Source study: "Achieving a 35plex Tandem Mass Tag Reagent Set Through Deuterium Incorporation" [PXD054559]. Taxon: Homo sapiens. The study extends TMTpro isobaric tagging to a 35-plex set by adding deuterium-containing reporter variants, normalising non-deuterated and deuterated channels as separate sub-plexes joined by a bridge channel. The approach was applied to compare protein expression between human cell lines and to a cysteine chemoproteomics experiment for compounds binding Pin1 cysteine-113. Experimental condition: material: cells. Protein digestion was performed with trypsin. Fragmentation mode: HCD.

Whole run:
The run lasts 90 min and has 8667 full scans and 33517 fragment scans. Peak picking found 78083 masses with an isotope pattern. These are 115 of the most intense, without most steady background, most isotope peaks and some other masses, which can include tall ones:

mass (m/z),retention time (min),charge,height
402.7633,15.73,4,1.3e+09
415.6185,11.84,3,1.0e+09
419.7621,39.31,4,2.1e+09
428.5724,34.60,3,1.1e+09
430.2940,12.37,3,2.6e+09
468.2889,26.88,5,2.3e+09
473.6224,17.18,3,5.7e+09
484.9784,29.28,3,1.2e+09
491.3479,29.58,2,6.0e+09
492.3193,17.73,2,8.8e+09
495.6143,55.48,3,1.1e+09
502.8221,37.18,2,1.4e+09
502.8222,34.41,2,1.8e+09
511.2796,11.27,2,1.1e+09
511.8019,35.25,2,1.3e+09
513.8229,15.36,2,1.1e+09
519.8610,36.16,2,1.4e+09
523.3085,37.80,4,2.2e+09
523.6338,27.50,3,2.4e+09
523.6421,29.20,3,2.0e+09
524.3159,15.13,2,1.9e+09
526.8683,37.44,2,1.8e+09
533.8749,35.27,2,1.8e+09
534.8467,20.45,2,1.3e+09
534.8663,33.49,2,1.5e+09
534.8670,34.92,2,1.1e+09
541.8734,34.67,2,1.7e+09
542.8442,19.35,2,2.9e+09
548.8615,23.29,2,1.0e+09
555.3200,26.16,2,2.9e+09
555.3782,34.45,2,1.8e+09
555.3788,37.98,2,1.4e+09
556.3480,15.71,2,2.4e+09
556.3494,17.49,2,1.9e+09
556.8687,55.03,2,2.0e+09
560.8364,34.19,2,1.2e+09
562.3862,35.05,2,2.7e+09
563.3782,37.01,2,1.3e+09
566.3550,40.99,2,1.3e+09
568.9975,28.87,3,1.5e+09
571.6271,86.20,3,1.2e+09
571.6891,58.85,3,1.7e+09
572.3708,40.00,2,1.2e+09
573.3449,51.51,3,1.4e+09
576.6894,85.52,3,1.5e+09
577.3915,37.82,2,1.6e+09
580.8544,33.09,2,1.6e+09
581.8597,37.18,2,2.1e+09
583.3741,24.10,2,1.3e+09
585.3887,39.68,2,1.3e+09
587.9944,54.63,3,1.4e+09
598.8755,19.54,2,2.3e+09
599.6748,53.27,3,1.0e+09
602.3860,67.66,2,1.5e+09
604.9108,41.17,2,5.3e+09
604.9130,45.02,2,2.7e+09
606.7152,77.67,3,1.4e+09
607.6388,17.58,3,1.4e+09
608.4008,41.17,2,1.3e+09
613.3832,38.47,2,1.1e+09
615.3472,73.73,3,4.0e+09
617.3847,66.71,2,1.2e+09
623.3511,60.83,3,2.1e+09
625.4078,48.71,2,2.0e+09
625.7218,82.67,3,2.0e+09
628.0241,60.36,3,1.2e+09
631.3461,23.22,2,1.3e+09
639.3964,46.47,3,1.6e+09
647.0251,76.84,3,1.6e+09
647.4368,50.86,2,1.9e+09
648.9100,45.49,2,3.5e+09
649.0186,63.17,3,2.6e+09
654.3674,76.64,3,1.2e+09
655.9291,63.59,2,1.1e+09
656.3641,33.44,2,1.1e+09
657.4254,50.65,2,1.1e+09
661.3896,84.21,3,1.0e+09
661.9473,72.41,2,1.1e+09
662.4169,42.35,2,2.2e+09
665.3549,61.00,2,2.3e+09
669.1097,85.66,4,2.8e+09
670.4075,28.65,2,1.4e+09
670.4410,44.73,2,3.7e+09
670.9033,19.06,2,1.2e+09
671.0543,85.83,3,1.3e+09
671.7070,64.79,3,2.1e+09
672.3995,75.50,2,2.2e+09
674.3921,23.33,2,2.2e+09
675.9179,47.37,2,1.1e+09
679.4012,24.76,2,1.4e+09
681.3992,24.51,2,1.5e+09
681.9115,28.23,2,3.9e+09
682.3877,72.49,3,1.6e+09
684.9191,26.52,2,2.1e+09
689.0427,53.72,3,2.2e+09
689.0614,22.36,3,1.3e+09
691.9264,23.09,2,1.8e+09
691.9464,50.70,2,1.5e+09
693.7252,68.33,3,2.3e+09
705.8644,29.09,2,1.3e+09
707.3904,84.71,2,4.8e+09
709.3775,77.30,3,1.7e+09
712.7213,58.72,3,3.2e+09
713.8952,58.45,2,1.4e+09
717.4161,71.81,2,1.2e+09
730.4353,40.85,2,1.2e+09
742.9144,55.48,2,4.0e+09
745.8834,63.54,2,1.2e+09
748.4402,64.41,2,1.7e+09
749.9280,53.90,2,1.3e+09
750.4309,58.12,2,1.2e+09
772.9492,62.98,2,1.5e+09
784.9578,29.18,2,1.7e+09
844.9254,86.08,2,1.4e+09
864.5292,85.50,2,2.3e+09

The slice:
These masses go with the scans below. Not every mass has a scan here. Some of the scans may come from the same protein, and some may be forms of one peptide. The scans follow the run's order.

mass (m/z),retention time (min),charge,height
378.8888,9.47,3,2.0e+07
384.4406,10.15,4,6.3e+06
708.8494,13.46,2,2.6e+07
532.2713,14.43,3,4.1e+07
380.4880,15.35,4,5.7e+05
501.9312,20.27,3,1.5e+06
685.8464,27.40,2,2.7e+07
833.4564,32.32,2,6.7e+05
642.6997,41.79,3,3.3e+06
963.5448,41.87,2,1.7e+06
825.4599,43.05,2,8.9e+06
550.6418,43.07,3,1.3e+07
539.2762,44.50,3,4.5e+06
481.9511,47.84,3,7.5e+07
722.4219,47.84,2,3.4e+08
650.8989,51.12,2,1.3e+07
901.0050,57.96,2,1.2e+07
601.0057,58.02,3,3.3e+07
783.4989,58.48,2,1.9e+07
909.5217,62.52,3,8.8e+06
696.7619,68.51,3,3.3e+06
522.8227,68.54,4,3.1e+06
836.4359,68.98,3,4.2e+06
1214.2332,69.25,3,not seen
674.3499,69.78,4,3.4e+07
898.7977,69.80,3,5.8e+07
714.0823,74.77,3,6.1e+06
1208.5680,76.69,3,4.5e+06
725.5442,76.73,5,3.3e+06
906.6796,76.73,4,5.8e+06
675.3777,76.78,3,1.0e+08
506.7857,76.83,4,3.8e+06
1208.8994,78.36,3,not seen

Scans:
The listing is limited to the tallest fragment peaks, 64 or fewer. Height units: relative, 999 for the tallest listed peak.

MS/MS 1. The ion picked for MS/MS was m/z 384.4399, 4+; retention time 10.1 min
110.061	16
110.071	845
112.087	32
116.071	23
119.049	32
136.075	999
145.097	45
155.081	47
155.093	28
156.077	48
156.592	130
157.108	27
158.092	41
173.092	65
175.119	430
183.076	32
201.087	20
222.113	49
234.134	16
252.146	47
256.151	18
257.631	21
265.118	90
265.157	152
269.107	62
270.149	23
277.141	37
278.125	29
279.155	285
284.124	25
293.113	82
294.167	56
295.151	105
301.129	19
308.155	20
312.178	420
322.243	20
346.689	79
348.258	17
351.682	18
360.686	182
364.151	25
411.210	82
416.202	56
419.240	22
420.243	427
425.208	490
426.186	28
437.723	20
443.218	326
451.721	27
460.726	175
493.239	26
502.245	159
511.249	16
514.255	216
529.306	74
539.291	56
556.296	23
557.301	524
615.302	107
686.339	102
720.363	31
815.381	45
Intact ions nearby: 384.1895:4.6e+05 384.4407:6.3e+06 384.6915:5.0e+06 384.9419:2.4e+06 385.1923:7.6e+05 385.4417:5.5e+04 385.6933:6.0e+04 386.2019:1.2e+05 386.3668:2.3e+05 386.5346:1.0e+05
Assignments: 175.119 y1, 312.178 y2, 156.592 y2++, 443.218 y3, 222.113 y3++, 514.255 y4, 257.631 y4++, 615.302 y5, 308.155 y5++, 686.339 y6, 815.381 y7, 420.243 b1, 557.301 b2, 279.155 b2++, 720.363 b3, 360.686 b3++, 425.208 b4++, 460.726 b5++, 511.249 b6++, 157.108 y1-H2O, 158.092 y1-NH3, 294.167 y2-H2O, 295.151 y2-NH3, 539.291 b2-H2O, 270.149 b2-H2O++, 351.682 b3-H2O++, 416.202 b4-H2O++, 451.721 b5-H2O++, 502.245 b6-H2O++, 529.306 a2, 145.097 int AT-CO, 155.081 int AT-H2O, 173.092 int AT, 183.076 int EA-H2O, 201.087 int EA, 265.118 int YE-CO, 269.107 int MH, 293.113 int YE, 301.129 int HY, 364.151 int YEA, 110.071 immonium H, 112.087 immonium R-NH3, 136.075 immonium Y
Proposed sequence: [TMTpro]-DHYEATAMHR (99%)

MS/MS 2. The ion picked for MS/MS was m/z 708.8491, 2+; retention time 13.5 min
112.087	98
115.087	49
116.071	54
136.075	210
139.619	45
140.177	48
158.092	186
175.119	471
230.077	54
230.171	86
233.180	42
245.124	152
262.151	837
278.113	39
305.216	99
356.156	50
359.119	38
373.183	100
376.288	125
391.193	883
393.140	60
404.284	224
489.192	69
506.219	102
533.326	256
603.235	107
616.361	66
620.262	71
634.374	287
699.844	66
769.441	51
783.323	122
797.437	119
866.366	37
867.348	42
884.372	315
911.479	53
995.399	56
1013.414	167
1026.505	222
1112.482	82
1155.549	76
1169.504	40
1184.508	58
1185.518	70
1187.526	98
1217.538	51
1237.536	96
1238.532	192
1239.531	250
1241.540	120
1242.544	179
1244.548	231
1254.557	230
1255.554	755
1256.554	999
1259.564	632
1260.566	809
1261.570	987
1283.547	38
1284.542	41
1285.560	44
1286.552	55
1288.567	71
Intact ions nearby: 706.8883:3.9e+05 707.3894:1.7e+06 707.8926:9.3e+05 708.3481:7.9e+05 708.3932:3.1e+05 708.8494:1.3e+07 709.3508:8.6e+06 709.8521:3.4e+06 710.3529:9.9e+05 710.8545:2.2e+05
Assignments: 175.119 y1, 262.151 y2, 391.193 y3, 506.219 y4, 620.262 y5, 783.323 y6, 884.372 y7, 1013.414 y8, 404.284 b1, 533.326 b2, 634.374 b3, 797.437 b4, 911.479 b5, 1026.505 b6, 1155.549 b7, 158.092 y1-NH3, 245.124 y2-NH3, 373.183 y3-H2O, 489.192 y4-NH3, 603.235 y5-NH3, 866.366 y7-H2O, 867.348 y7-NH3, 995.399 y8-H2O, 616.361 b3-H2O, 376.288 a1, 769.441 a4, 699.844 parent-H2O++, 230.077 int ND, 278.113 int YN, 359.119 int NDE, 393.140 int YND, 112.087 immonium R-NH3, 136.075 immonium Y, 305.216 whole tag
Proposed sequence: [TMTpro]-VETYNDESR (99%)

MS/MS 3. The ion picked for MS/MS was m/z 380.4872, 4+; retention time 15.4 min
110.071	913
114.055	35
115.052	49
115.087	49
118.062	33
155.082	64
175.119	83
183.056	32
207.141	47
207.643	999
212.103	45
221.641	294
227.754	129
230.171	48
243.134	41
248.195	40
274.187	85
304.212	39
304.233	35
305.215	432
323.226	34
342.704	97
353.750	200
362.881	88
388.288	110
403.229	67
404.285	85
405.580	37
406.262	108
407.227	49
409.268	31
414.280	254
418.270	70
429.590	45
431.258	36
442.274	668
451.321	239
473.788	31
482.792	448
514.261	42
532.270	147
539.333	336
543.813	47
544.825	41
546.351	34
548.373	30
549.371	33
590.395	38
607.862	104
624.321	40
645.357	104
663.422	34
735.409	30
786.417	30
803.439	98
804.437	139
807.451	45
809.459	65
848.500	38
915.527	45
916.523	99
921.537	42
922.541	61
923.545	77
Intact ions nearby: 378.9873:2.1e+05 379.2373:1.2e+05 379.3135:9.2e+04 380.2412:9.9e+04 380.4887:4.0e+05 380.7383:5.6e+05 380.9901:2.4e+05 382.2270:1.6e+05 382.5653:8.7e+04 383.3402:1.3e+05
Assignments: 451.321 y1, 304.212 y2++, 353.750 y3++, 418.270 y4++, 482.792 y5++, 539.333 y6++, 442.274 b1, 221.641 b1++, 342.704 b3++, 407.227 b4++, 590.395 y2-NH3, 409.268 y4-H2O++, 473.788 y5-H2O++, 414.280 a1, 243.134 int IE, 514.261 int EEVR, 110.071 immonium H, 305.215 whole tag
Proposed sequence: [TMTpro]-HIEEVRK[TMTpro] (99%)

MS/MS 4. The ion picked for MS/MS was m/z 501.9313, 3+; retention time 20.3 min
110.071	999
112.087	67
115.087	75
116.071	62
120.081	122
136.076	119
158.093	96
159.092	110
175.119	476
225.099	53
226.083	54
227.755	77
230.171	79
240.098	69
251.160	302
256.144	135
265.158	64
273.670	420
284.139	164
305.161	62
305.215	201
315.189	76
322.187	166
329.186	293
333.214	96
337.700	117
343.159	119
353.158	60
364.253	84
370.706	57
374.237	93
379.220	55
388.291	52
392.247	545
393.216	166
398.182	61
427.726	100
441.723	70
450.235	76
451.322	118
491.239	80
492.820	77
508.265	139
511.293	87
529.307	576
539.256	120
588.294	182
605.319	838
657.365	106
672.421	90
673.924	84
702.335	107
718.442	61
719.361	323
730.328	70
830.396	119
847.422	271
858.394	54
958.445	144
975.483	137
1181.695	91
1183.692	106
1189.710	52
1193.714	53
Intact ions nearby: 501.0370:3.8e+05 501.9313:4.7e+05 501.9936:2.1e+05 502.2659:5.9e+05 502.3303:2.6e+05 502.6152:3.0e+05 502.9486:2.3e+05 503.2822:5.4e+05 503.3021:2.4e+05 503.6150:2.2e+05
Assignments: 175.119 y1, 322.187 y2, 508.265 y3, 605.319 y4, 719.361 y5, 847.422 y6, 975.483 y7, 392.247 b1, 529.307 b2, 265.158 b2++, 657.365 b3, 329.186 b3++, 393.216 b4++, 450.235 b5++, 158.093 y1-NH3, 305.161 y2-NH3, 491.239 y3-NH3, 588.294 y4-NH3, 702.335 y5-NH3, 830.396 y6-NH3, 958.445 y7-NH3, 511.293 b2-H2O, 441.723 b5-NH3++, 364.253 a1, 256.144 int PW-CO, 284.139 int PW, 398.182 int NPW, 110.071 immonium H, 112.087 immonium R-NH3, 120.081 immonium F, 159.092 immonium W, 305.215 whole tag
Proposed sequence: [TMTpro]-SHQQNPWFR (99%)

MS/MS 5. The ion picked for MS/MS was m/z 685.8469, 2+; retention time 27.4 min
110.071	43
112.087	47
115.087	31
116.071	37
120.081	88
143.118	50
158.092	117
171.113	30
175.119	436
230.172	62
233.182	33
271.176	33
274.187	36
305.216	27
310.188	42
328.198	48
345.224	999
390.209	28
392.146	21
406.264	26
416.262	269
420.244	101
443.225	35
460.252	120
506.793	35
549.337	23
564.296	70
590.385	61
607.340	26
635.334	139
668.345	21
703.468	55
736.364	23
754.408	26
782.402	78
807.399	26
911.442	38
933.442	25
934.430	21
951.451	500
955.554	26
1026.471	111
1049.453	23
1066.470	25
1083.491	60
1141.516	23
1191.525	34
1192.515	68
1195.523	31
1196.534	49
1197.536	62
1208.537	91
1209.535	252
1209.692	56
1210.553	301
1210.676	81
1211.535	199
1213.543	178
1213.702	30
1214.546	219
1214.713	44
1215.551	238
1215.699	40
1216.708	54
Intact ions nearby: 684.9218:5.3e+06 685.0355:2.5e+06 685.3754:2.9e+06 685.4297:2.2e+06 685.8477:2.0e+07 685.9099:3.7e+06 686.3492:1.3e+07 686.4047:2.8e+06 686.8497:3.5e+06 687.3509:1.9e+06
Assignments: 175.119 y1, 345.224 y3, 460.252 y4, 736.364 y6, 807.399 y7, 951.451 y9, 420.244 b1, 564.296 b3, 635.334 b4, 782.402 b5, 911.442 b6, 1026.471 b7, 1083.491 b8, 158.092 y1-NH3, 271.176 y2-NH3, 328.198 y3-NH3, 443.225 y4-NH3, 933.442 y9-H2O, 934.430 y9-NH3, 607.340 a4, 754.408 a5, 143.118 int GL-CO, 171.113 int GL, 392.146 int FED, 112.087 immonium R-NH3, 120.081 immonium F, 305.216 whole tag
Proposed sequence: [TMTpro]-DGSAFEDGLR (99%)

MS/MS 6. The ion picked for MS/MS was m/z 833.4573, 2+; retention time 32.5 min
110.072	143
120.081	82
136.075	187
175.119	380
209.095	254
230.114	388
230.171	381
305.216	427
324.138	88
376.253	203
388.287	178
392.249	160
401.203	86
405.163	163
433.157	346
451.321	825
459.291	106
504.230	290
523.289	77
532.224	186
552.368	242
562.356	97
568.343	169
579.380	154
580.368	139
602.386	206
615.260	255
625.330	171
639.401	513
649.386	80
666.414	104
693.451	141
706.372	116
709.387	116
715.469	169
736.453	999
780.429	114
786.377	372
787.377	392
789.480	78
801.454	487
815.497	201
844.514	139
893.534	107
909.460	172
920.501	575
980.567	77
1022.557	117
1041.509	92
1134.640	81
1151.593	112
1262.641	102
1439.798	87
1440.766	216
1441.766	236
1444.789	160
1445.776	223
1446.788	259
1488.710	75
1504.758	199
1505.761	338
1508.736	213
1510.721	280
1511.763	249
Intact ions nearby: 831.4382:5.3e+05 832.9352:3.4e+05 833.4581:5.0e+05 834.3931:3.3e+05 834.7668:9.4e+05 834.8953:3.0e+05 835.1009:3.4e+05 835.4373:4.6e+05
Assignments: 451.321 y1, 580.368 y2, 693.451 y3, 893.534 y5, 980.567 y6, 376.253 b1, 523.289 b2, 562.356 y2-H2O, 459.291 b2-CH4SO, 709.387 b4-CH4SO, 780.429 b5-CH4SO, 1151.593 b8-CH4SO, 136.075 immonium Y, 305.216 whole tag
Proposed sequence: [TMTpro]-AM[Oxidation]YSAELEK[TMTpro] (90%)
Probable second peptide in the scan: [TMTpro]-SPLIESTANM[Oxidation]DNNQSQK[TMTpro], charge 3, m/z 834.43; its peaks: 579.380 y2, 602.386 b3, 666.414 y3, 715.469 b4, 844.514 b5, 1022.557 y6

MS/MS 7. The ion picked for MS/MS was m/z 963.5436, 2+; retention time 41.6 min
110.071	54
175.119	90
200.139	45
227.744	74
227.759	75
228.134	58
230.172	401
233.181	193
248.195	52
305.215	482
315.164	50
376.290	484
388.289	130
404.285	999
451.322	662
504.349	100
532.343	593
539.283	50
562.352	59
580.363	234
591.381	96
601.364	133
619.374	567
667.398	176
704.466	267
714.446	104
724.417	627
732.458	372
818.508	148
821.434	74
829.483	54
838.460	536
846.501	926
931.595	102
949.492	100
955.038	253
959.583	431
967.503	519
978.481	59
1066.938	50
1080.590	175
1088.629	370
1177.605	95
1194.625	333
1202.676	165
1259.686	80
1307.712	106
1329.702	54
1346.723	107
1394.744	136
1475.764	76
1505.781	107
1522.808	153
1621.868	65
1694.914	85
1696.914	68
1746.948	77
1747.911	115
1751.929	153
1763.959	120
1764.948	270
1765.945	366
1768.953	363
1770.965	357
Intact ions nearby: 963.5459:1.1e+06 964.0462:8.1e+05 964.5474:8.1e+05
Assignments: 451.322 y1, 580.363 y2, 667.398 y3, 724.417 y4, 838.460 y5, 967.503 y6, 1080.590 y7, 1194.625 y8, 1307.712 y9, 1394.744 y10, 1522.808 y11, 404.285 b1, 532.343 b2, 619.374 b3, 732.458 b4, 846.501 b5, 959.583 b6, 1088.629 b7, 1202.676 b8, 1259.686 b9, 1346.723 b10, 1475.764 b11, 562.352 y2-H2O, 821.434 y5-NH3, 949.492 y6-H2O, 1177.605 y8-NH3, 1505.781 y11-NH3, 601.364 b3-H2O, 714.446 b4-H2O, 829.483 b5-NH3, 1329.702 b10-NH3, 376.290 a1, 504.349 a2, 591.381 a3, 704.466 a4, 818.508 a5, 931.595 a6, 955.038 parent-NH3++, 200.139 int LN-CO, 228.134 int LN, 315.164 int SLN, 305.215 whole tag
Proposed sequence: [TMTpro]-VQSLNIENGSEK[TMTpro] (99%)

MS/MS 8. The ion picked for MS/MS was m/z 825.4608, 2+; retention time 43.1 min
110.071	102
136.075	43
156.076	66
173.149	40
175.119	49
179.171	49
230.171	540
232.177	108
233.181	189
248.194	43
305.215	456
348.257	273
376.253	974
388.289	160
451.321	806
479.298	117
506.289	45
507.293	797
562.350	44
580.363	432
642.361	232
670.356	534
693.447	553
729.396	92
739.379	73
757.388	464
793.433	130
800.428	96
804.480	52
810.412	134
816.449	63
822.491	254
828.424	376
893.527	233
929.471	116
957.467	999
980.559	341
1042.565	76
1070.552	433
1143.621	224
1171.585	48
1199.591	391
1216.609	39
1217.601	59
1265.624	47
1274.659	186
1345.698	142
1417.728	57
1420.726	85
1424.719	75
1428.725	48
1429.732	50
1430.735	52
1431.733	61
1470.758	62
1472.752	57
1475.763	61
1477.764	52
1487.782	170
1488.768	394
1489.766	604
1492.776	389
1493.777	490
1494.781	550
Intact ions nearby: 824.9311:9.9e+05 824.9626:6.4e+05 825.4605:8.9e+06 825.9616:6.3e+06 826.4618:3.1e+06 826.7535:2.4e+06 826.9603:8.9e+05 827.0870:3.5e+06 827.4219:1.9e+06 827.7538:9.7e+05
Compared with scan 6, this peptide measures about 15.99 Da lighter. The peaks in common include scan 6's b1, y1, y2, y3, y5 and y6. Moved by the same mass: that scan's b2 to 507.293.
Assignments: 451.321 y1, 580.363 y2, 693.447 y3, 822.491 y4, 893.527 y5, 980.559 y6, 1143.621 y7, 1274.659 y8, 376.253 b1, 507.293 b2, 670.356 b3, 757.388 b4, 828.424 b5, 957.467 b6, 1070.552 b7, 1199.591 b8, 562.350 y2-H2O, 804.480 y4-H2O, 739.379 b4-H2O, 810.412 b5-H2O, 348.257 a1, 479.298 a2, 642.361 a3, 729.396 a4, 800.428 a5, 929.471 a6, 816.449 parent-H2O++, 136.075 immonium Y, 305.215 whole tag
Proposed sequence: [TMTpro]-AMYSAELEK[TMTpro] (99%)

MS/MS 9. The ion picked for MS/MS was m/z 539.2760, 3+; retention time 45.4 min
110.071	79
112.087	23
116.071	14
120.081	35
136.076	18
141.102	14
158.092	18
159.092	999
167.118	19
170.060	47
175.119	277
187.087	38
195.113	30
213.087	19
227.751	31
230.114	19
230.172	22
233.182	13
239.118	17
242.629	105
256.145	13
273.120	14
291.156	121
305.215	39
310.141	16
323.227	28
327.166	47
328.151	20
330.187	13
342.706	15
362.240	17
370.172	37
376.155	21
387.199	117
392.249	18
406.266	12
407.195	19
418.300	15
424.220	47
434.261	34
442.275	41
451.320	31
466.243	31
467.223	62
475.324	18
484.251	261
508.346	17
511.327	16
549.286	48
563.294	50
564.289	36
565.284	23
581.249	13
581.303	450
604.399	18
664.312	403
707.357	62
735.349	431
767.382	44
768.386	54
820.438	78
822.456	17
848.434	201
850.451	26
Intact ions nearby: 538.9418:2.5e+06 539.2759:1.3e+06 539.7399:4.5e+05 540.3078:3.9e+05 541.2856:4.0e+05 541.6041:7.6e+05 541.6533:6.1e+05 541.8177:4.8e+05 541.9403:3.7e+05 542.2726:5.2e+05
Assignments: 175.119 y1, 387.199 y3, 484.251 y4, 242.629 y4++, 581.303 y5, 291.156 y5++, 767.382 y6, 434.261 b1, 549.286 b2, 664.312 b3, 735.349 b4, 848.434 b5, 158.092 y1-NH3, 273.120 y2-NH3, 370.172 y3-NH3, 466.243 y4-H2O, 467.223 y4-NH3, 563.294 y5-H2O, 406.266 a1, 707.357 a4, 820.438 a5, 167.118 int PP-CO, 195.113 int PP, 213.087 int PD, 310.141 int PPD, 407.195 int PPPD, 112.087 immonium R-NH3, 159.092 immonium W, 305.215 whole tag, 768.386 y6 isotope
Proposed sequence: [TMTpro]-EDDALWPPPDR via the M+1 peak (99%)

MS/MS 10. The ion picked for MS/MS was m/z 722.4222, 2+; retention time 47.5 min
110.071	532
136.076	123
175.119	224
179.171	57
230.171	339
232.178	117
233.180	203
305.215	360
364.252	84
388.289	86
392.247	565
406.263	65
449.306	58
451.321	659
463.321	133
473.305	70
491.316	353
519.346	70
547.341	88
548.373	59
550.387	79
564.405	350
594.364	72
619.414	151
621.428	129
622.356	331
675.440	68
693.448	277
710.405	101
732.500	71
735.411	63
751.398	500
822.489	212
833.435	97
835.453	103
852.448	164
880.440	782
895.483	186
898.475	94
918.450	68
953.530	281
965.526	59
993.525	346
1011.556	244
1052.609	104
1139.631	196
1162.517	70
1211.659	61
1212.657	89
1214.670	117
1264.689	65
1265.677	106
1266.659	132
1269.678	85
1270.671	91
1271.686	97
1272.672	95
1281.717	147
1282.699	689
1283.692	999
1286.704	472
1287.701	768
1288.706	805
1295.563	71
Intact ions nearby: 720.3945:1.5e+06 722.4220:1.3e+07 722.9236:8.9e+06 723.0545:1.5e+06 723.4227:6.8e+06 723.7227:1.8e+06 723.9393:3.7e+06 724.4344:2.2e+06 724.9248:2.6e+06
Assignments: 451.321 y1, 564.405 y2, 693.448 y3, 822.489 y4, 953.530 y5, 1052.609 y6, 392.247 b1, 491.316 b2, 622.356 b3, 751.398 b4, 880.440 b5, 993.525 b6, 675.440 y3-H2O, 473.305 b2-H2O, 364.252 a1, 463.321 a2, 594.364 a3, 852.448 a5, 965.526 a6, 305.215 whole tag
Proposed sequence: [TMTpro]-SVMEELK[TMTpro] (99%)
Probable second peptide in the scan: [TMTpro]-ELYGQVLYR, charge 2, m/z 722.91; its peaks: 175.119 y1, 547.341 b2, 710.405 b3, 735.411 y6, 895.483 b5, 898.475 y7

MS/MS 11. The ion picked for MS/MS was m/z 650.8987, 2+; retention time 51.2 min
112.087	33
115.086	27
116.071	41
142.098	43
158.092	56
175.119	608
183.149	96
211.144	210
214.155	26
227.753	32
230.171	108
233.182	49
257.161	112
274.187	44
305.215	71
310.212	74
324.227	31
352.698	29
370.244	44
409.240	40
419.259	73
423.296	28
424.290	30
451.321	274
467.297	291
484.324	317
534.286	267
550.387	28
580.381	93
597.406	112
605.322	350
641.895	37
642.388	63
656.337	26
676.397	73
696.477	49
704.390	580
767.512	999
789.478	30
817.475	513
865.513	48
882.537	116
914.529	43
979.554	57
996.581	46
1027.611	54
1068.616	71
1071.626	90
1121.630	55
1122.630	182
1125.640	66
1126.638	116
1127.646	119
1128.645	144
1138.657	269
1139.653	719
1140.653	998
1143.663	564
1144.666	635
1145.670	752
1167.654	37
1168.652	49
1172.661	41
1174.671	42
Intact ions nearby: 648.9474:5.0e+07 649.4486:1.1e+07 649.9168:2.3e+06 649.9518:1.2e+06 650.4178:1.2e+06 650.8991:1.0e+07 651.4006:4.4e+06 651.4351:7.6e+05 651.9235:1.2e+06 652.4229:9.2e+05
Assignments: 175.119 y1, 274.187 y2, 484.324 y4, 597.406 y5, 696.477 y6, 767.512 y7, 882.537 y8, 419.259 b1, 534.286 b2, 605.322 b3, 704.390 b4, 817.475 b5, 914.529 b6, 1027.611 b7, 158.092 y1-NH3, 257.161 y2-NH3, 370.244 y3-NH3, 467.297 y4-NH3, 580.381 y5-NH3, 865.513 y8-NH3, 676.397 a4, 789.478 a5, 641.895 parent-H2O++, 642.388 parent-NH3++, 183.149 int LP-CO, 211.144 int LP, 310.212 int VLP, 324.227 int LPL, 423.296 int VLPL, 112.087 immonium R-NH3, 305.215 whole tag
Proposed sequence: [TMTpro]-NDAVLPLVR (99%)

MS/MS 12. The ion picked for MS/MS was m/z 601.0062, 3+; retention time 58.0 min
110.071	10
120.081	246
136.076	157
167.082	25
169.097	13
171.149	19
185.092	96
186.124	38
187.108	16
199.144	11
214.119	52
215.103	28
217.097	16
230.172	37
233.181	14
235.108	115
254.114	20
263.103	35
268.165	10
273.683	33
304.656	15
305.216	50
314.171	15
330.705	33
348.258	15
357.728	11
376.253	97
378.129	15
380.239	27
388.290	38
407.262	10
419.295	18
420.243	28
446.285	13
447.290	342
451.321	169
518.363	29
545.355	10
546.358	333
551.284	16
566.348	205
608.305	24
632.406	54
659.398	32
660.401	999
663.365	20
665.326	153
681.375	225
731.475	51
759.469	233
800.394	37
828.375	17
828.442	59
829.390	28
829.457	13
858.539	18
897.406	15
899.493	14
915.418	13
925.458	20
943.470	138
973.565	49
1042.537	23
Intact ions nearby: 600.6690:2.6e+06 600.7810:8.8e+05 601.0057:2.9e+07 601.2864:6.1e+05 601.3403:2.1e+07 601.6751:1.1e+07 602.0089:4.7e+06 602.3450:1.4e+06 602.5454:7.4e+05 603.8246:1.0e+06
Assignments: 451.321 y1, 566.348 y2, 681.375 y3, 828.442 y4, 943.470 y5, 1042.537 y6, 376.253 b1, 447.290 b2, 546.358 b3, 660.401 b4, 759.469 b5, 858.539 b6, 973.565 b7, 663.365 y3-H2O, 925.458 y5-H2O, 348.258 a1, 419.295 a2, 518.363 a3, 632.406 a4, 731.475 a5, 171.149 int VV-CO, 186.124 int VN-CO, 187.108 int VD-CO, 199.144 int VV, 214.119 int VN, 215.103 int VD, 235.108 int DF-CO, 263.103 int DF, 314.171 int VVD, 378.129 int DFD, 120.081 immonium F, 305.216 whole tag
Proposed sequence: [TMTpro]-AAVNVVDFDDK[TMTpro] (99%)

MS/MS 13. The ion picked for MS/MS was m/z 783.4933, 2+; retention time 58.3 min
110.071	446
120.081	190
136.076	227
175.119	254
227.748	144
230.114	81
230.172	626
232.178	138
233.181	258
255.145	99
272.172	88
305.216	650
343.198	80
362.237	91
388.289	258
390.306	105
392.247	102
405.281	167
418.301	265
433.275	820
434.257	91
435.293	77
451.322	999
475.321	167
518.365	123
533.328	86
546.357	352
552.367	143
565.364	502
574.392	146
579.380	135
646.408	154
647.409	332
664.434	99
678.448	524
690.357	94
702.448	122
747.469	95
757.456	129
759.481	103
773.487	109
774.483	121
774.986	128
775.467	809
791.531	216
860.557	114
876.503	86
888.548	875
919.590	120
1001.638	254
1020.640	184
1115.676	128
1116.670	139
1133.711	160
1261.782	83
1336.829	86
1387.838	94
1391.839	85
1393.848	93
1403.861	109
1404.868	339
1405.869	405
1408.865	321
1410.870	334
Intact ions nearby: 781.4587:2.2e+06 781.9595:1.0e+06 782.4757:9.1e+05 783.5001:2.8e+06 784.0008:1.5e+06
Assignments: 451.322 y1, 565.364 y2, 678.448 y3, 791.531 y4, 919.590 y5, 1020.640 y6, 1133.711 y7, 433.275 b1, 546.357 b2, 647.409 b3, 775.467 b4, 888.548 b5, 1001.638 b6, 1115.676 b7, 757.456 b4-H2O, 405.281 a1, 518.365 a2, 747.469 a4, 860.557 a5, 774.986 parent-NH3++, 230.114 int TQ, 343.198 int LTQ, 305.216 whole tag, 1116.670 b7 isotope
Proposed sequence: [TMTpro]-QLTQLINK[TMTpro] (90%)

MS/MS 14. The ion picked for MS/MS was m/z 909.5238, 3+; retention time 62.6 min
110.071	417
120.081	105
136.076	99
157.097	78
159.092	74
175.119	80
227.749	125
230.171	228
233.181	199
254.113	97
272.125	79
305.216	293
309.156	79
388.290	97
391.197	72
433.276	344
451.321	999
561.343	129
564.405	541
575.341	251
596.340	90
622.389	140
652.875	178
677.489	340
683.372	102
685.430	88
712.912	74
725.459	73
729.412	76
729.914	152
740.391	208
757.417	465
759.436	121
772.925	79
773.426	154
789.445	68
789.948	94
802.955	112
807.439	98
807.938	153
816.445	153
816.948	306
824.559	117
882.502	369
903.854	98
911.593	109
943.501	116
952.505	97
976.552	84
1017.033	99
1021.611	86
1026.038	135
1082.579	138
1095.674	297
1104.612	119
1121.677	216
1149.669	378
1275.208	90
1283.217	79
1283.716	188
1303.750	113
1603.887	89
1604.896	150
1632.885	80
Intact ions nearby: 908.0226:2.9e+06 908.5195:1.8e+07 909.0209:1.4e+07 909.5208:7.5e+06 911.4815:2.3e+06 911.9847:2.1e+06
Assignments: 451.321 y1, 564.405 y2, 677.489 y3, 824.559 y4, 911.593 y5, 1095.674 y7, 789.445 y13++, 433.276 b1, 1021.611 b5, 1149.669 b6, 575.341 b6++, 1303.750 b8, 729.412 b10++, 772.925 b11++, 816.445 b12++, 1082.579 y17-NH3++, 807.439 b12-H2O++, 807.938 b12-NH3++, 943.501 b15-NH3++, 1017.033 b16-NH3++, 1121.677 a6, 903.854 parent-NH3+++, 254.113 int SSP-H2O, 272.125 int SSP, 309.156 int PGPG, 120.081 immonium F, 136.076 immonium Y, 305.216 whole tag, 789.948 y13++ isotope
Proposed sequence: [TMTpro]-QLR[Dimethyl]YQQPGPGSSPSSFLLK[TMTpro] (55%)

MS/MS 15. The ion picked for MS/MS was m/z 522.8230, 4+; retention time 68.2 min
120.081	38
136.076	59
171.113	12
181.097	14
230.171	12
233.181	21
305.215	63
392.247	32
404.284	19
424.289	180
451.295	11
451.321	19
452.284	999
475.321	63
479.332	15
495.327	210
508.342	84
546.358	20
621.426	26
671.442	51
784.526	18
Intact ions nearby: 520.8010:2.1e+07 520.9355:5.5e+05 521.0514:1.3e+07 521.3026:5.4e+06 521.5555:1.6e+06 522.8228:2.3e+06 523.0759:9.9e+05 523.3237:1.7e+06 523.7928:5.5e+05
Assignments: 451.321 y1, 508.342 y2, 621.426 y3, 404.284 b1, 475.321 b2, 671.442 b4, 784.526 b5, 305.215 whole tag
Proposed sequence: [TMTpro]-VAPVINNGSPTILGK[TMTpro] (90%)

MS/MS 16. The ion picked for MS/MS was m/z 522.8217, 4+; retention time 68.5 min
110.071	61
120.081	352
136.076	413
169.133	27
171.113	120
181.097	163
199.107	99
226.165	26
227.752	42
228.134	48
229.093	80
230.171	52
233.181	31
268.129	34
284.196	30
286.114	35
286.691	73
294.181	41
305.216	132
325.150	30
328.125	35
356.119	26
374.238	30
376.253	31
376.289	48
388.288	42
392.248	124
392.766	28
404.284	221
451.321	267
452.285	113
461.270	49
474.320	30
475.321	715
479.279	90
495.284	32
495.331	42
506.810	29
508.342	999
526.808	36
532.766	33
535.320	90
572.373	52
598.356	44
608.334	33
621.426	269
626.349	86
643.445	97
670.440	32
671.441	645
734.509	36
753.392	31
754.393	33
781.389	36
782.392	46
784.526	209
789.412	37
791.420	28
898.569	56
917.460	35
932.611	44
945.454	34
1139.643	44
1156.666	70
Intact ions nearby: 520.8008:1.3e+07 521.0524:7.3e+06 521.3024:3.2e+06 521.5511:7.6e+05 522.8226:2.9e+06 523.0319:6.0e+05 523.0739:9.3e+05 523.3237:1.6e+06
The same precursor as scan 15 and at about the same time. Shared peaks include scan 15's b1, b2, b4, b5, y1, y2 and y3.
Assignments: 451.321 y1, 226.165 y1++, 508.342 y2, 621.426 y3, 734.509 y4, 932.611 y6, 404.284 b1, 475.321 b2, 572.373 b3, 671.441 b4, 784.526 b5, 898.569 b6, 1156.666 b9, 1139.643 b9-NH3, 376.289 a1, 643.445 a4, 171.113 int LG, 181.097 int PT-H2O, 199.107 int PT, 228.134 int IN, 229.093 int NN, 284.196 int ILG, 286.114 int NNG, 305.216 whole tag
Proposed sequence: [TMTpro]-VAPVINNGSPTILGK[TMTpro] (99%)

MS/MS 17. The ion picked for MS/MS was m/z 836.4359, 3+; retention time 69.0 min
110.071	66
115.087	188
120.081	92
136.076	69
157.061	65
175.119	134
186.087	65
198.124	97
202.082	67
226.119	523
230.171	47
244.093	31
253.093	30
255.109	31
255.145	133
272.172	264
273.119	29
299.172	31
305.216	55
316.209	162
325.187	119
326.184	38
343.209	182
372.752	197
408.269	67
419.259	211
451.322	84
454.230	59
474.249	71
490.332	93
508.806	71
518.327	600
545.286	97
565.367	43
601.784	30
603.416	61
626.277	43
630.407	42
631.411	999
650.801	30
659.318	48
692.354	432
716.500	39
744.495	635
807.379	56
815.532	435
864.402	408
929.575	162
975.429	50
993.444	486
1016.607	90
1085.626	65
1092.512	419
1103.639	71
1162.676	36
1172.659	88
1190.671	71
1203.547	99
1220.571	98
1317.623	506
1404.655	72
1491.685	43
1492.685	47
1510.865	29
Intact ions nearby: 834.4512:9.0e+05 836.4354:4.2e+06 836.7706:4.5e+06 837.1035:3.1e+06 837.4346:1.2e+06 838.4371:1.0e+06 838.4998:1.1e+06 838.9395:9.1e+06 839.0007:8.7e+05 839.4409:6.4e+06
Assignments: 175.119 y1, 272.172 y2, 343.209 y3, 474.249 y4, 545.286 y5, 692.354 y6, 807.379 y7, 864.402 y8, 993.444 y9, 1092.512 y10, 1220.571 y11, 1317.623 y12, 659.318 y12++, 1404.655 y13, 1491.685 y14, 419.259 b1, 518.327 b2, 631.411 b3, 744.495 b4, 815.532 b5, 929.575 b6, 1016.607 b7, 1103.639 b8, 1190.671 b9, 255.145 y2-NH3, 326.184 y3-NH3, 975.429 y9-H2O, 1203.547 y11-NH3, 601.784 y11-H2O++, 650.801 y12-NH3++, 1085.626 b8-H2O, 1172.659 b9-H2O, 490.332 a2, 603.416 a3, 716.500 a4, 1162.676 a9, 186.087 int AN, 198.124 int PQ-CO, 202.082 int NS, 226.119 int PQ, 255.109 int ANS-H2O, 273.119 int ANS, 299.172 int LAN, 325.187 int PQV, 454.230 int PQVE, 626.277 int PQVEGD, 120.081 immonium F, 305.216 whole tag, 1492.685 y14 isotope
Proposed sequence: [TMTpro]-NVLLANSSSPQVEGDFAMAPR (99%)

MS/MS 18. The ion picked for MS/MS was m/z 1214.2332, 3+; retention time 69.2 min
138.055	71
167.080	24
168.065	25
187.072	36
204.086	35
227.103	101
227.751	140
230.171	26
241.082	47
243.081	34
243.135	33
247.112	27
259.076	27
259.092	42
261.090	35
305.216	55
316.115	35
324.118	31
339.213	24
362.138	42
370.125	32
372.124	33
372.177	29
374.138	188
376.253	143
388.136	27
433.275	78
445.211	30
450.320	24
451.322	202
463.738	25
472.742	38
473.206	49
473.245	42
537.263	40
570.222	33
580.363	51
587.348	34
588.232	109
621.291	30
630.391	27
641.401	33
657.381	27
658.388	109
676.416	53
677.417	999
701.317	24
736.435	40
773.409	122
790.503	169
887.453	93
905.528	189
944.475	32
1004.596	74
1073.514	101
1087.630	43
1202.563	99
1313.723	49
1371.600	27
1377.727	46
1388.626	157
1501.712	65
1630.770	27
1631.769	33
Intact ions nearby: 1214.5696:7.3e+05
Assignments: 451.322 y1, 580.363 y2, 677.417 y3, 339.213 y3++, 790.503 y4, 905.528 y5, 1004.596 y6, 1377.727 y9, 376.253 b1, 433.275 b2, 587.348 b4, 658.388 b5, 773.409 b6, 887.453 b7, 944.475 b8, 1073.514 b9, 1202.563 b10, 1388.626 b12, 1501.712 b13, 1630.770 b14, 1087.630 y7-CH4SO, 1313.723 y9-CH4SO, 1371.600 b12-NH3, 630.391 a5, 187.072 int AD, 227.103 int PE, 241.082 int EE-H2O, 243.081 int EM-H2O, 243.135 int EI, 247.112 int M[Oxidation]V, 259.092 int EE, 261.090 int EM, 316.115 int GEE, 362.138 int M[Oxidation]VD, 370.125 int EEE-H2O, 372.177 int EIE, 374.138 int PEM[Oxidation], 388.136 int EEE, 473.206 int PEM[Oxidation]V, 588.232 int PEM[Oxidation]VD, 701.317 int PEM[Oxidation]VDL, 305.216 whole tag, 1631.769 b14 isotope
Proposed sequence: [TMTpro]-AGPGADNGEEGEIEEEMENPEM[Oxidation]VDLPEK[TMTpro] via the M+1 peak (90%) / [TMTpro]-AGPGADNGEEGEIEEEMEN[Deamidated]PEM[Oxidation]VDLPEK[TMTpro] (5%)
The 1 Da shift has two readings: isotope or deamidation.

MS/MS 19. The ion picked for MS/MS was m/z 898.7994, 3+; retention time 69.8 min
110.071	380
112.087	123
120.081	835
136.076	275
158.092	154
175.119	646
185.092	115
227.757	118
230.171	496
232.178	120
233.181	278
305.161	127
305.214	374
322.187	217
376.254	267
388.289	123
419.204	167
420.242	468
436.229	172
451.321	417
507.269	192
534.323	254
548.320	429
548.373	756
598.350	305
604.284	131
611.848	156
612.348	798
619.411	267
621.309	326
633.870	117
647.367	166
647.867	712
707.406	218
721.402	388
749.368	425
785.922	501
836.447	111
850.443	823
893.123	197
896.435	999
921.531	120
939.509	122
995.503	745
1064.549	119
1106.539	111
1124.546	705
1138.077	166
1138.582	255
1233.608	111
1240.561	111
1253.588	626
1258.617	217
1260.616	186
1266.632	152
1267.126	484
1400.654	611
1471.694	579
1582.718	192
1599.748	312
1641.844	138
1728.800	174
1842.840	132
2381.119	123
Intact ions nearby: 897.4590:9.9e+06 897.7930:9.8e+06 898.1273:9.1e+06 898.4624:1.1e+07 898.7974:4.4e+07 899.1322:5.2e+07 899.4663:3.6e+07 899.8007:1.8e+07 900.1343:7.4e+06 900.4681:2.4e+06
Assignments: 175.119 y1, 322.187 y2, 436.229 y3, 507.269 y4, 621.309 y5, 749.368 y6, 896.435 y7, 995.503 y8, 1124.546 y9, 1253.588 y10, 1400.654 y11, 1471.694 y12, 1599.748 y13, 1728.800 y14, 1842.840 y15, 1138.077 y16++, 420.242 b1, 548.320 b4++, 612.348 b5++, 647.867 b6++, 721.402 b7++, 785.922 b8++, 850.443 b9++, 158.092 y1-NH3, 305.161 y2-NH3, 419.204 y3-NH3, 604.284 y5-NH3, 1106.539 y9-H2O, 1582.718 y13-NH3, 893.123 parent-NH3+++, 112.087 immonium R-NH3, 120.081 immonium F, 305.214 whole tag, 1138.582 y16++ isotope
Proposed sequence: [TMTpro]-DK[TMTpro]NEQAFEEVFQNANFR (99%)

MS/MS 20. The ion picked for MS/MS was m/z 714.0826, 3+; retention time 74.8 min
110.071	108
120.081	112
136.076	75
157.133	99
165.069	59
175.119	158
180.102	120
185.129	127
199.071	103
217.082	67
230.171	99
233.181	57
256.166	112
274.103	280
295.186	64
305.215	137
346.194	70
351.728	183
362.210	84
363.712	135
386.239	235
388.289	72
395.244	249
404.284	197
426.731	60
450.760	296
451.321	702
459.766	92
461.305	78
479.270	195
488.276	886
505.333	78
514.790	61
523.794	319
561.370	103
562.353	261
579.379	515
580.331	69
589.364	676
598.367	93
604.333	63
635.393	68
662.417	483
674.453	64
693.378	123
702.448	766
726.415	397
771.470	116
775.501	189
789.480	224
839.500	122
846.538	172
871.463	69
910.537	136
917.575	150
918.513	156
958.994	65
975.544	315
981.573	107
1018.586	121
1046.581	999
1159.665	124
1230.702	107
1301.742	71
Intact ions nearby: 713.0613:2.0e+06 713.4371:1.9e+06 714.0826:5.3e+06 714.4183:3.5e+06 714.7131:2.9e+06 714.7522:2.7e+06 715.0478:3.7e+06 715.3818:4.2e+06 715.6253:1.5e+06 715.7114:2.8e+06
Assignments: 451.321 y1, 579.379 y2, 726.415 y3, 363.712 y3++, 839.500 y4, 910.537 y5, 981.573 y6, 404.284 b1, 461.305 b2, 589.364 b3, 702.448 b4, 789.480 b5, 975.544 b7, 1046.581 b8, 1159.665 b9, 1230.702 b10, 1301.742 b11, 562.353 y2-NH3, 662.417 y3-CH4SO, 775.501 y4-CH4SO, 846.538 y5-CH4SO, 917.575 y6-CH4SO, 771.470 b5-H2O, 561.370 a3, 674.453 a4, 1018.586 a8, 157.133 int AI-CO, 185.129 int AI, 199.071 int SE-H2O, 217.082 int SE, 256.166 int AIA, 274.103 int SEG, 305.215 whole tag
Proposed sequence: [TMTpro]-VGQLSEGAIAAIM[Oxidation]QK[TMTpro] (99%)

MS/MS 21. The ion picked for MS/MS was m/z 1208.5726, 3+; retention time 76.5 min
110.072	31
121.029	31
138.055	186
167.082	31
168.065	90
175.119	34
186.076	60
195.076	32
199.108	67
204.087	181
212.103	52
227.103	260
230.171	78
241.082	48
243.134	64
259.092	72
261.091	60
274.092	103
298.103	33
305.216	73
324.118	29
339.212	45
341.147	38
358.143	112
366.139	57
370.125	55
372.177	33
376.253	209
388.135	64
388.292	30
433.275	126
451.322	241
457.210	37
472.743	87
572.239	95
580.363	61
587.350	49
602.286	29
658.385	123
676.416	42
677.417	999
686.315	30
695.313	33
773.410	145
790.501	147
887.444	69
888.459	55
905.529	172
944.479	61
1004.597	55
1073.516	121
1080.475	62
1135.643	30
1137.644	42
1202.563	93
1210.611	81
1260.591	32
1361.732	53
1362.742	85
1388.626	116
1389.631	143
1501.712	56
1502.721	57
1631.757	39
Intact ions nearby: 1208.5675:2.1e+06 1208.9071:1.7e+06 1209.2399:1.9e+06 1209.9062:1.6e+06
Assignments: 451.322 y1, 580.363 y2, 677.417 y3, 339.212 y3++, 790.501 y4, 905.529 y5, 1004.597 y6, 1135.643 y7, 1361.732 y9, 376.253 b1, 433.275 b2, 587.350 b4, 658.385 b5, 773.410 b6, 944.479 b8, 1073.516 b9, 1202.563 b10, 1388.626 b12, 1501.712 b13, 199.108 int PE-CO, 212.103 int NP, 227.103 int PE, 241.082 int EE-H2O, 243.134 int EI, 259.092 int EE, 261.091 int EM, 341.147 int ENP, 358.143 int PEM, 370.125 int EEE-H2O, 372.177 int EIE, 388.135 int EEE, 457.210 int PEMV, 572.239 int PEMVD, 305.216 whole tag, 1362.742 y9 isotope, 1389.631 b12 isotope, 1502.721 b13 isotope
Proposed sequence: [TMTpro]-AGPGADNGEEGEIEEEMENPEMVDLPEK[TMTpro] (99%)

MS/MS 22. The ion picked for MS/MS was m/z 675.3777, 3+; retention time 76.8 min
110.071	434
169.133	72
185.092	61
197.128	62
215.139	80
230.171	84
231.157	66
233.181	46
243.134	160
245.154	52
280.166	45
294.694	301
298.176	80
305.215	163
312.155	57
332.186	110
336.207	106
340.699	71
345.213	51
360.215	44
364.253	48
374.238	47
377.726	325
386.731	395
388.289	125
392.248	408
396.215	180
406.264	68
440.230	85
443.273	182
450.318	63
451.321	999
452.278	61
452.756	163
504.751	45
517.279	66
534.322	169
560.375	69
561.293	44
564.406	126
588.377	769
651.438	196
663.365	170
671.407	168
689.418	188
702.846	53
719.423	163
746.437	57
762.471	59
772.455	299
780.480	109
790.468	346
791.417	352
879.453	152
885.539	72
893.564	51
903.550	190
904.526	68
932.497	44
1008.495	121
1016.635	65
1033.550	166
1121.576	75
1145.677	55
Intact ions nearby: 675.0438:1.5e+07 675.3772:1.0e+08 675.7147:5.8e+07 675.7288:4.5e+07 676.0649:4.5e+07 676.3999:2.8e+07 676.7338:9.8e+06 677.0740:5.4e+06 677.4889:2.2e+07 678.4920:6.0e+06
Assignments: 451.321 y1, 294.694 y2++, 719.423 y3, 360.215 y3++, 879.453 y4, 440.230 y4++, 1008.495 y5, 504.751 y5++, 1121.576 y6, 561.293 y6++, 392.248 b1, 689.418 b4, 790.468 b5, 903.550 b6, 1016.635 b7, 1145.677 b8, 671.407 b4-H2O, 772.455 b5-H2O, 885.539 b6-H2O, 364.253 a1, 560.375 a3, 762.471 a5, 169.133 int PV-CO, 197.128 int PV, 215.139 int TL, 243.134 int LE, 280.166 int PVT-H2O, 298.176 int PVT, 110.071 immonium H, 305.215 whole tag
Proposed sequence: [TMTpro]-SPVTTLLEC[Carbamidomethyl]MHK[TMTpro] (99%)
Probable second peptide in the scan: [TMTpro]-TQEQLEVLESLK[TMTpro], charge 3, m/z 675.73; its peaks: 534.322 b2, 564.406 y2, 651.438 y3, 663.365 b3, 780.480 y4, 893.564 y5, 1033.550 b6

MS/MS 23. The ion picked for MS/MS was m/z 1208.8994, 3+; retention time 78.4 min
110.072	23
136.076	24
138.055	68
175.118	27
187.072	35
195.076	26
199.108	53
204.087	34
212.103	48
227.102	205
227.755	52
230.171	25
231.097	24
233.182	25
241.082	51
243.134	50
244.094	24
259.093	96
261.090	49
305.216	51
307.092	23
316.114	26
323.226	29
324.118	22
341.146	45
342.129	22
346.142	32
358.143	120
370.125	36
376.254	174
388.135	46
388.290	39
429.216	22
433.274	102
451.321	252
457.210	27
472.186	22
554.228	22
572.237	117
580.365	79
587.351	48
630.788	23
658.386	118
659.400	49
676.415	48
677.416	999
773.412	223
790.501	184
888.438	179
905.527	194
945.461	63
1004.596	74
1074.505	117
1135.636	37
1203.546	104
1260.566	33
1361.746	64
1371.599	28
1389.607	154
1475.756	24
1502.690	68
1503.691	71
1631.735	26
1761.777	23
Compared with scan 21, this peptide measures about 0.98 Da heavier. Recurring here: scan 21's y1, y2, y3, y4, y5, y6, y7 and y9. Shifted by that mass: that scan's b8 to 945.461, b9 to 1074.505, b10 to 1203.546, b12 to 1389.607, b13 to 1502.690.
Assignments: 451.321 y1, 580.365 y2, 677.416 y3, 790.501 y4, 905.527 y5, 1004.596 y6, 1135.636 y7, 1361.746 y9, 376.254 b1, 433.274 b2, 587.351 b4, 658.386 b5, 773.412 b6, 888.438 b7, 945.461 b8, 1074.505 b9, 1203.546 b10, 1260.566 b11, 1389.607 b12, 1502.690 b13, 1631.735 b14, 659.400 y3-H2O, 1371.599 b12-H2O, 187.072 int AD, 199.108 int PE-CO, 212.103 int NP, 227.102 int PE, 231.097 int EE-CO, 241.082 int EE-H2O, 243.134 int EI, 244.094 int EN, 259.093 int EE, 261.090 int EM, 316.114 int GEE, 341.146 int ENP, 346.142 int MVD, 358.143 int PEM, 370.125 int EEE-H2O, 388.135 int EEE, 457.210 int PEMV, 472.186 int MENP, 572.237 int PEMVD, 305.216 whole tag, 1503.691 b13 isotope
Proposed sequence: [TMTpro]-AGPGADN[Deamidated]GEEGEIEEEMENPEMVDLPEK[TMTpro] (99%)

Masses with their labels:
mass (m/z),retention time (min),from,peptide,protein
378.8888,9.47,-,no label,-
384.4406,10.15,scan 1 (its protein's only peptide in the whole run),[TMTpro]-DHYEATAMHR,PSMD10 (rests on one peptide)
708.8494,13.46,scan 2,[TMTpro]-VETYNDESR,RPA1
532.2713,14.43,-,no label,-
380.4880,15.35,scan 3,[TMTpro]-HIEEVRK[TMTpro],STMN1
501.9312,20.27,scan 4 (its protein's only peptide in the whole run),[TMTpro]-SHQQNPWFR,DCAF4 (rests on one peptide)
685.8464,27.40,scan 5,[TMTpro]-DGSAFEDGLR,ADAR
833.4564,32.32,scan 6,[TMTpro]-AM[Oxidation]YSAELEK[TMTpro],TRIP11
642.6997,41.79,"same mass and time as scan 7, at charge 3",[TMTpro]-VQSLNIENGSEK[TMTpro],TRIP11
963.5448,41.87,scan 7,[TMTpro]-VQSLNIENGSEK[TMTpro],TRIP11
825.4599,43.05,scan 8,[TMTpro]-AMYSAELEK[TMTpro],TRIP11
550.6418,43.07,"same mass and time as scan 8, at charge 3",[TMTpro]-AMYSAELEK[TMTpro],TRIP11
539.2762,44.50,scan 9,[TMTpro]-EDDALWPPPDR via the M+1 peak,MAGOHB (or a close relative)
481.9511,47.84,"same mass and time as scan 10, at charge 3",[TMTpro]-SVMEELK[TMTpro],MAGOHB (or a close relative)
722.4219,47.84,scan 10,[TMTpro]-SVMEELK[TMTpro],MAGOHB (or a close relative)
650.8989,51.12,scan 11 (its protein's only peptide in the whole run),[TMTpro]-NDAVLPLVR,RASA2 (rests on one peptide)
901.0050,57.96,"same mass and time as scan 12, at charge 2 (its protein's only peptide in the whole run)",[TMTpro]-AAVNVVDFDDK[TMTpro],BTRC (or a close relative) (rests on one peptide)
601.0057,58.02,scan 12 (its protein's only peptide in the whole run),[TMTpro]-AAVNVVDFDDK[TMTpro],BTRC (or a close relative) (rests on one peptide)
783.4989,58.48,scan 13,[TMTpro]-QLTQLINK[TMTpro],TRIP11
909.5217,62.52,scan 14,[TMTpro]-QLR[Dimethyl]YQQPGPGSSPSSFLLK[TMTpro] (uncertain),"ADAR, if the peptide is right"
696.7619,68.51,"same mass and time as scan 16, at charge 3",[TMTpro]-VAPVINNGSPTILGK[TMTpro],MTA1
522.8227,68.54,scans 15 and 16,[TMTpro]-VAPVINNGSPTILGK[TMTpro],MTA1
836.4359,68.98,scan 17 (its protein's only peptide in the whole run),[TMTpro]-NVLLANSSSPQVEGDFAMAPR,ANGEL1 (rests on one peptide)
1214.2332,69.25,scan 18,[TMTpro]-AGPGADNGEEGEIEEEMENPEM[Oxidation]VDLPEK[TMTpro] via the M+1 peak,MTA1
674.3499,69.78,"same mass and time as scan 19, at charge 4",[TMTpro]-DK[TMTpro]NEQAFEEVFQNANFR,RPA1
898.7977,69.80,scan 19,[TMTpro]-DK[TMTpro]NEQAFEEVFQNANFR,RPA1
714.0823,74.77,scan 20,[TMTpro]-VGQLSEGAIAAIM[Oxidation]QK[TMTpro],RPA1
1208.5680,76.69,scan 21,[TMTpro]-AGPGADNGEEGEIEEEMENPEMVDLPEK[TMTpro],MTA1
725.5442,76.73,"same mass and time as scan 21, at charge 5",[TMTpro]-AGPGADNGEEGEIEEEMENPEMVDLPEK[TMTpro],MTA1
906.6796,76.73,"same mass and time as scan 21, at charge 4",[TMTpro]-AGPGADNGEEGEIEEEMENPEMVDLPEK[TMTpro],MTA1
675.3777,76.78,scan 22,[TMTpro]-SPVTTLLEC[Carbamidomethyl]MHK[TMTpro],ADAR
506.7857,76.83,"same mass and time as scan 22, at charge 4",[TMTpro]-SPVTTLLEC[Carbamidomethyl]MHK[TMTpro],ADAR
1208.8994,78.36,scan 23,[TMTpro]-AGPGADN[Deamidated]GEEGEIEEEMENPEMVDLPEK[TMTpro],MTA1

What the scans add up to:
- Scans 2, 19 and 20: 3 peptides of Replication protein A 70 kDa DNA-binding subunit (RPA1, P27694). These scans cover residues 2-16, 552-568 and 578-586 of its 616 residues.
- Scans 5 and 22: 2 peptides of Double-stranded RNA-specific adenosine deaminase (ADAR, P55265). These scans cover residues 614-625 and 1087-1096 of its 1226 residues. Scan 14 may belong here too.
- Scans 6, 7, 8 and 13: 3 peptides of Thyroid receptor-interacting protein 11 (TRIP11, Q15643). These scans cover residues 805-812, 999-1010 and 1689-1697 of its 1979 residues.
- Scans 9 and 10: 2 peptides of Protein mago nashi homolog 2 (MAGOHB, Q96A72). These scans cover residues 57-63 and 74-84 of its 148 residues. Each could also come from a close relative.
- Scans 15, 16, 18, 21 and 23: 2 peptides of Metastasis-associated protein MTA1 (MTA1, Q13330). These scans cover residues 71-98 and 568-582 of its 715 residues.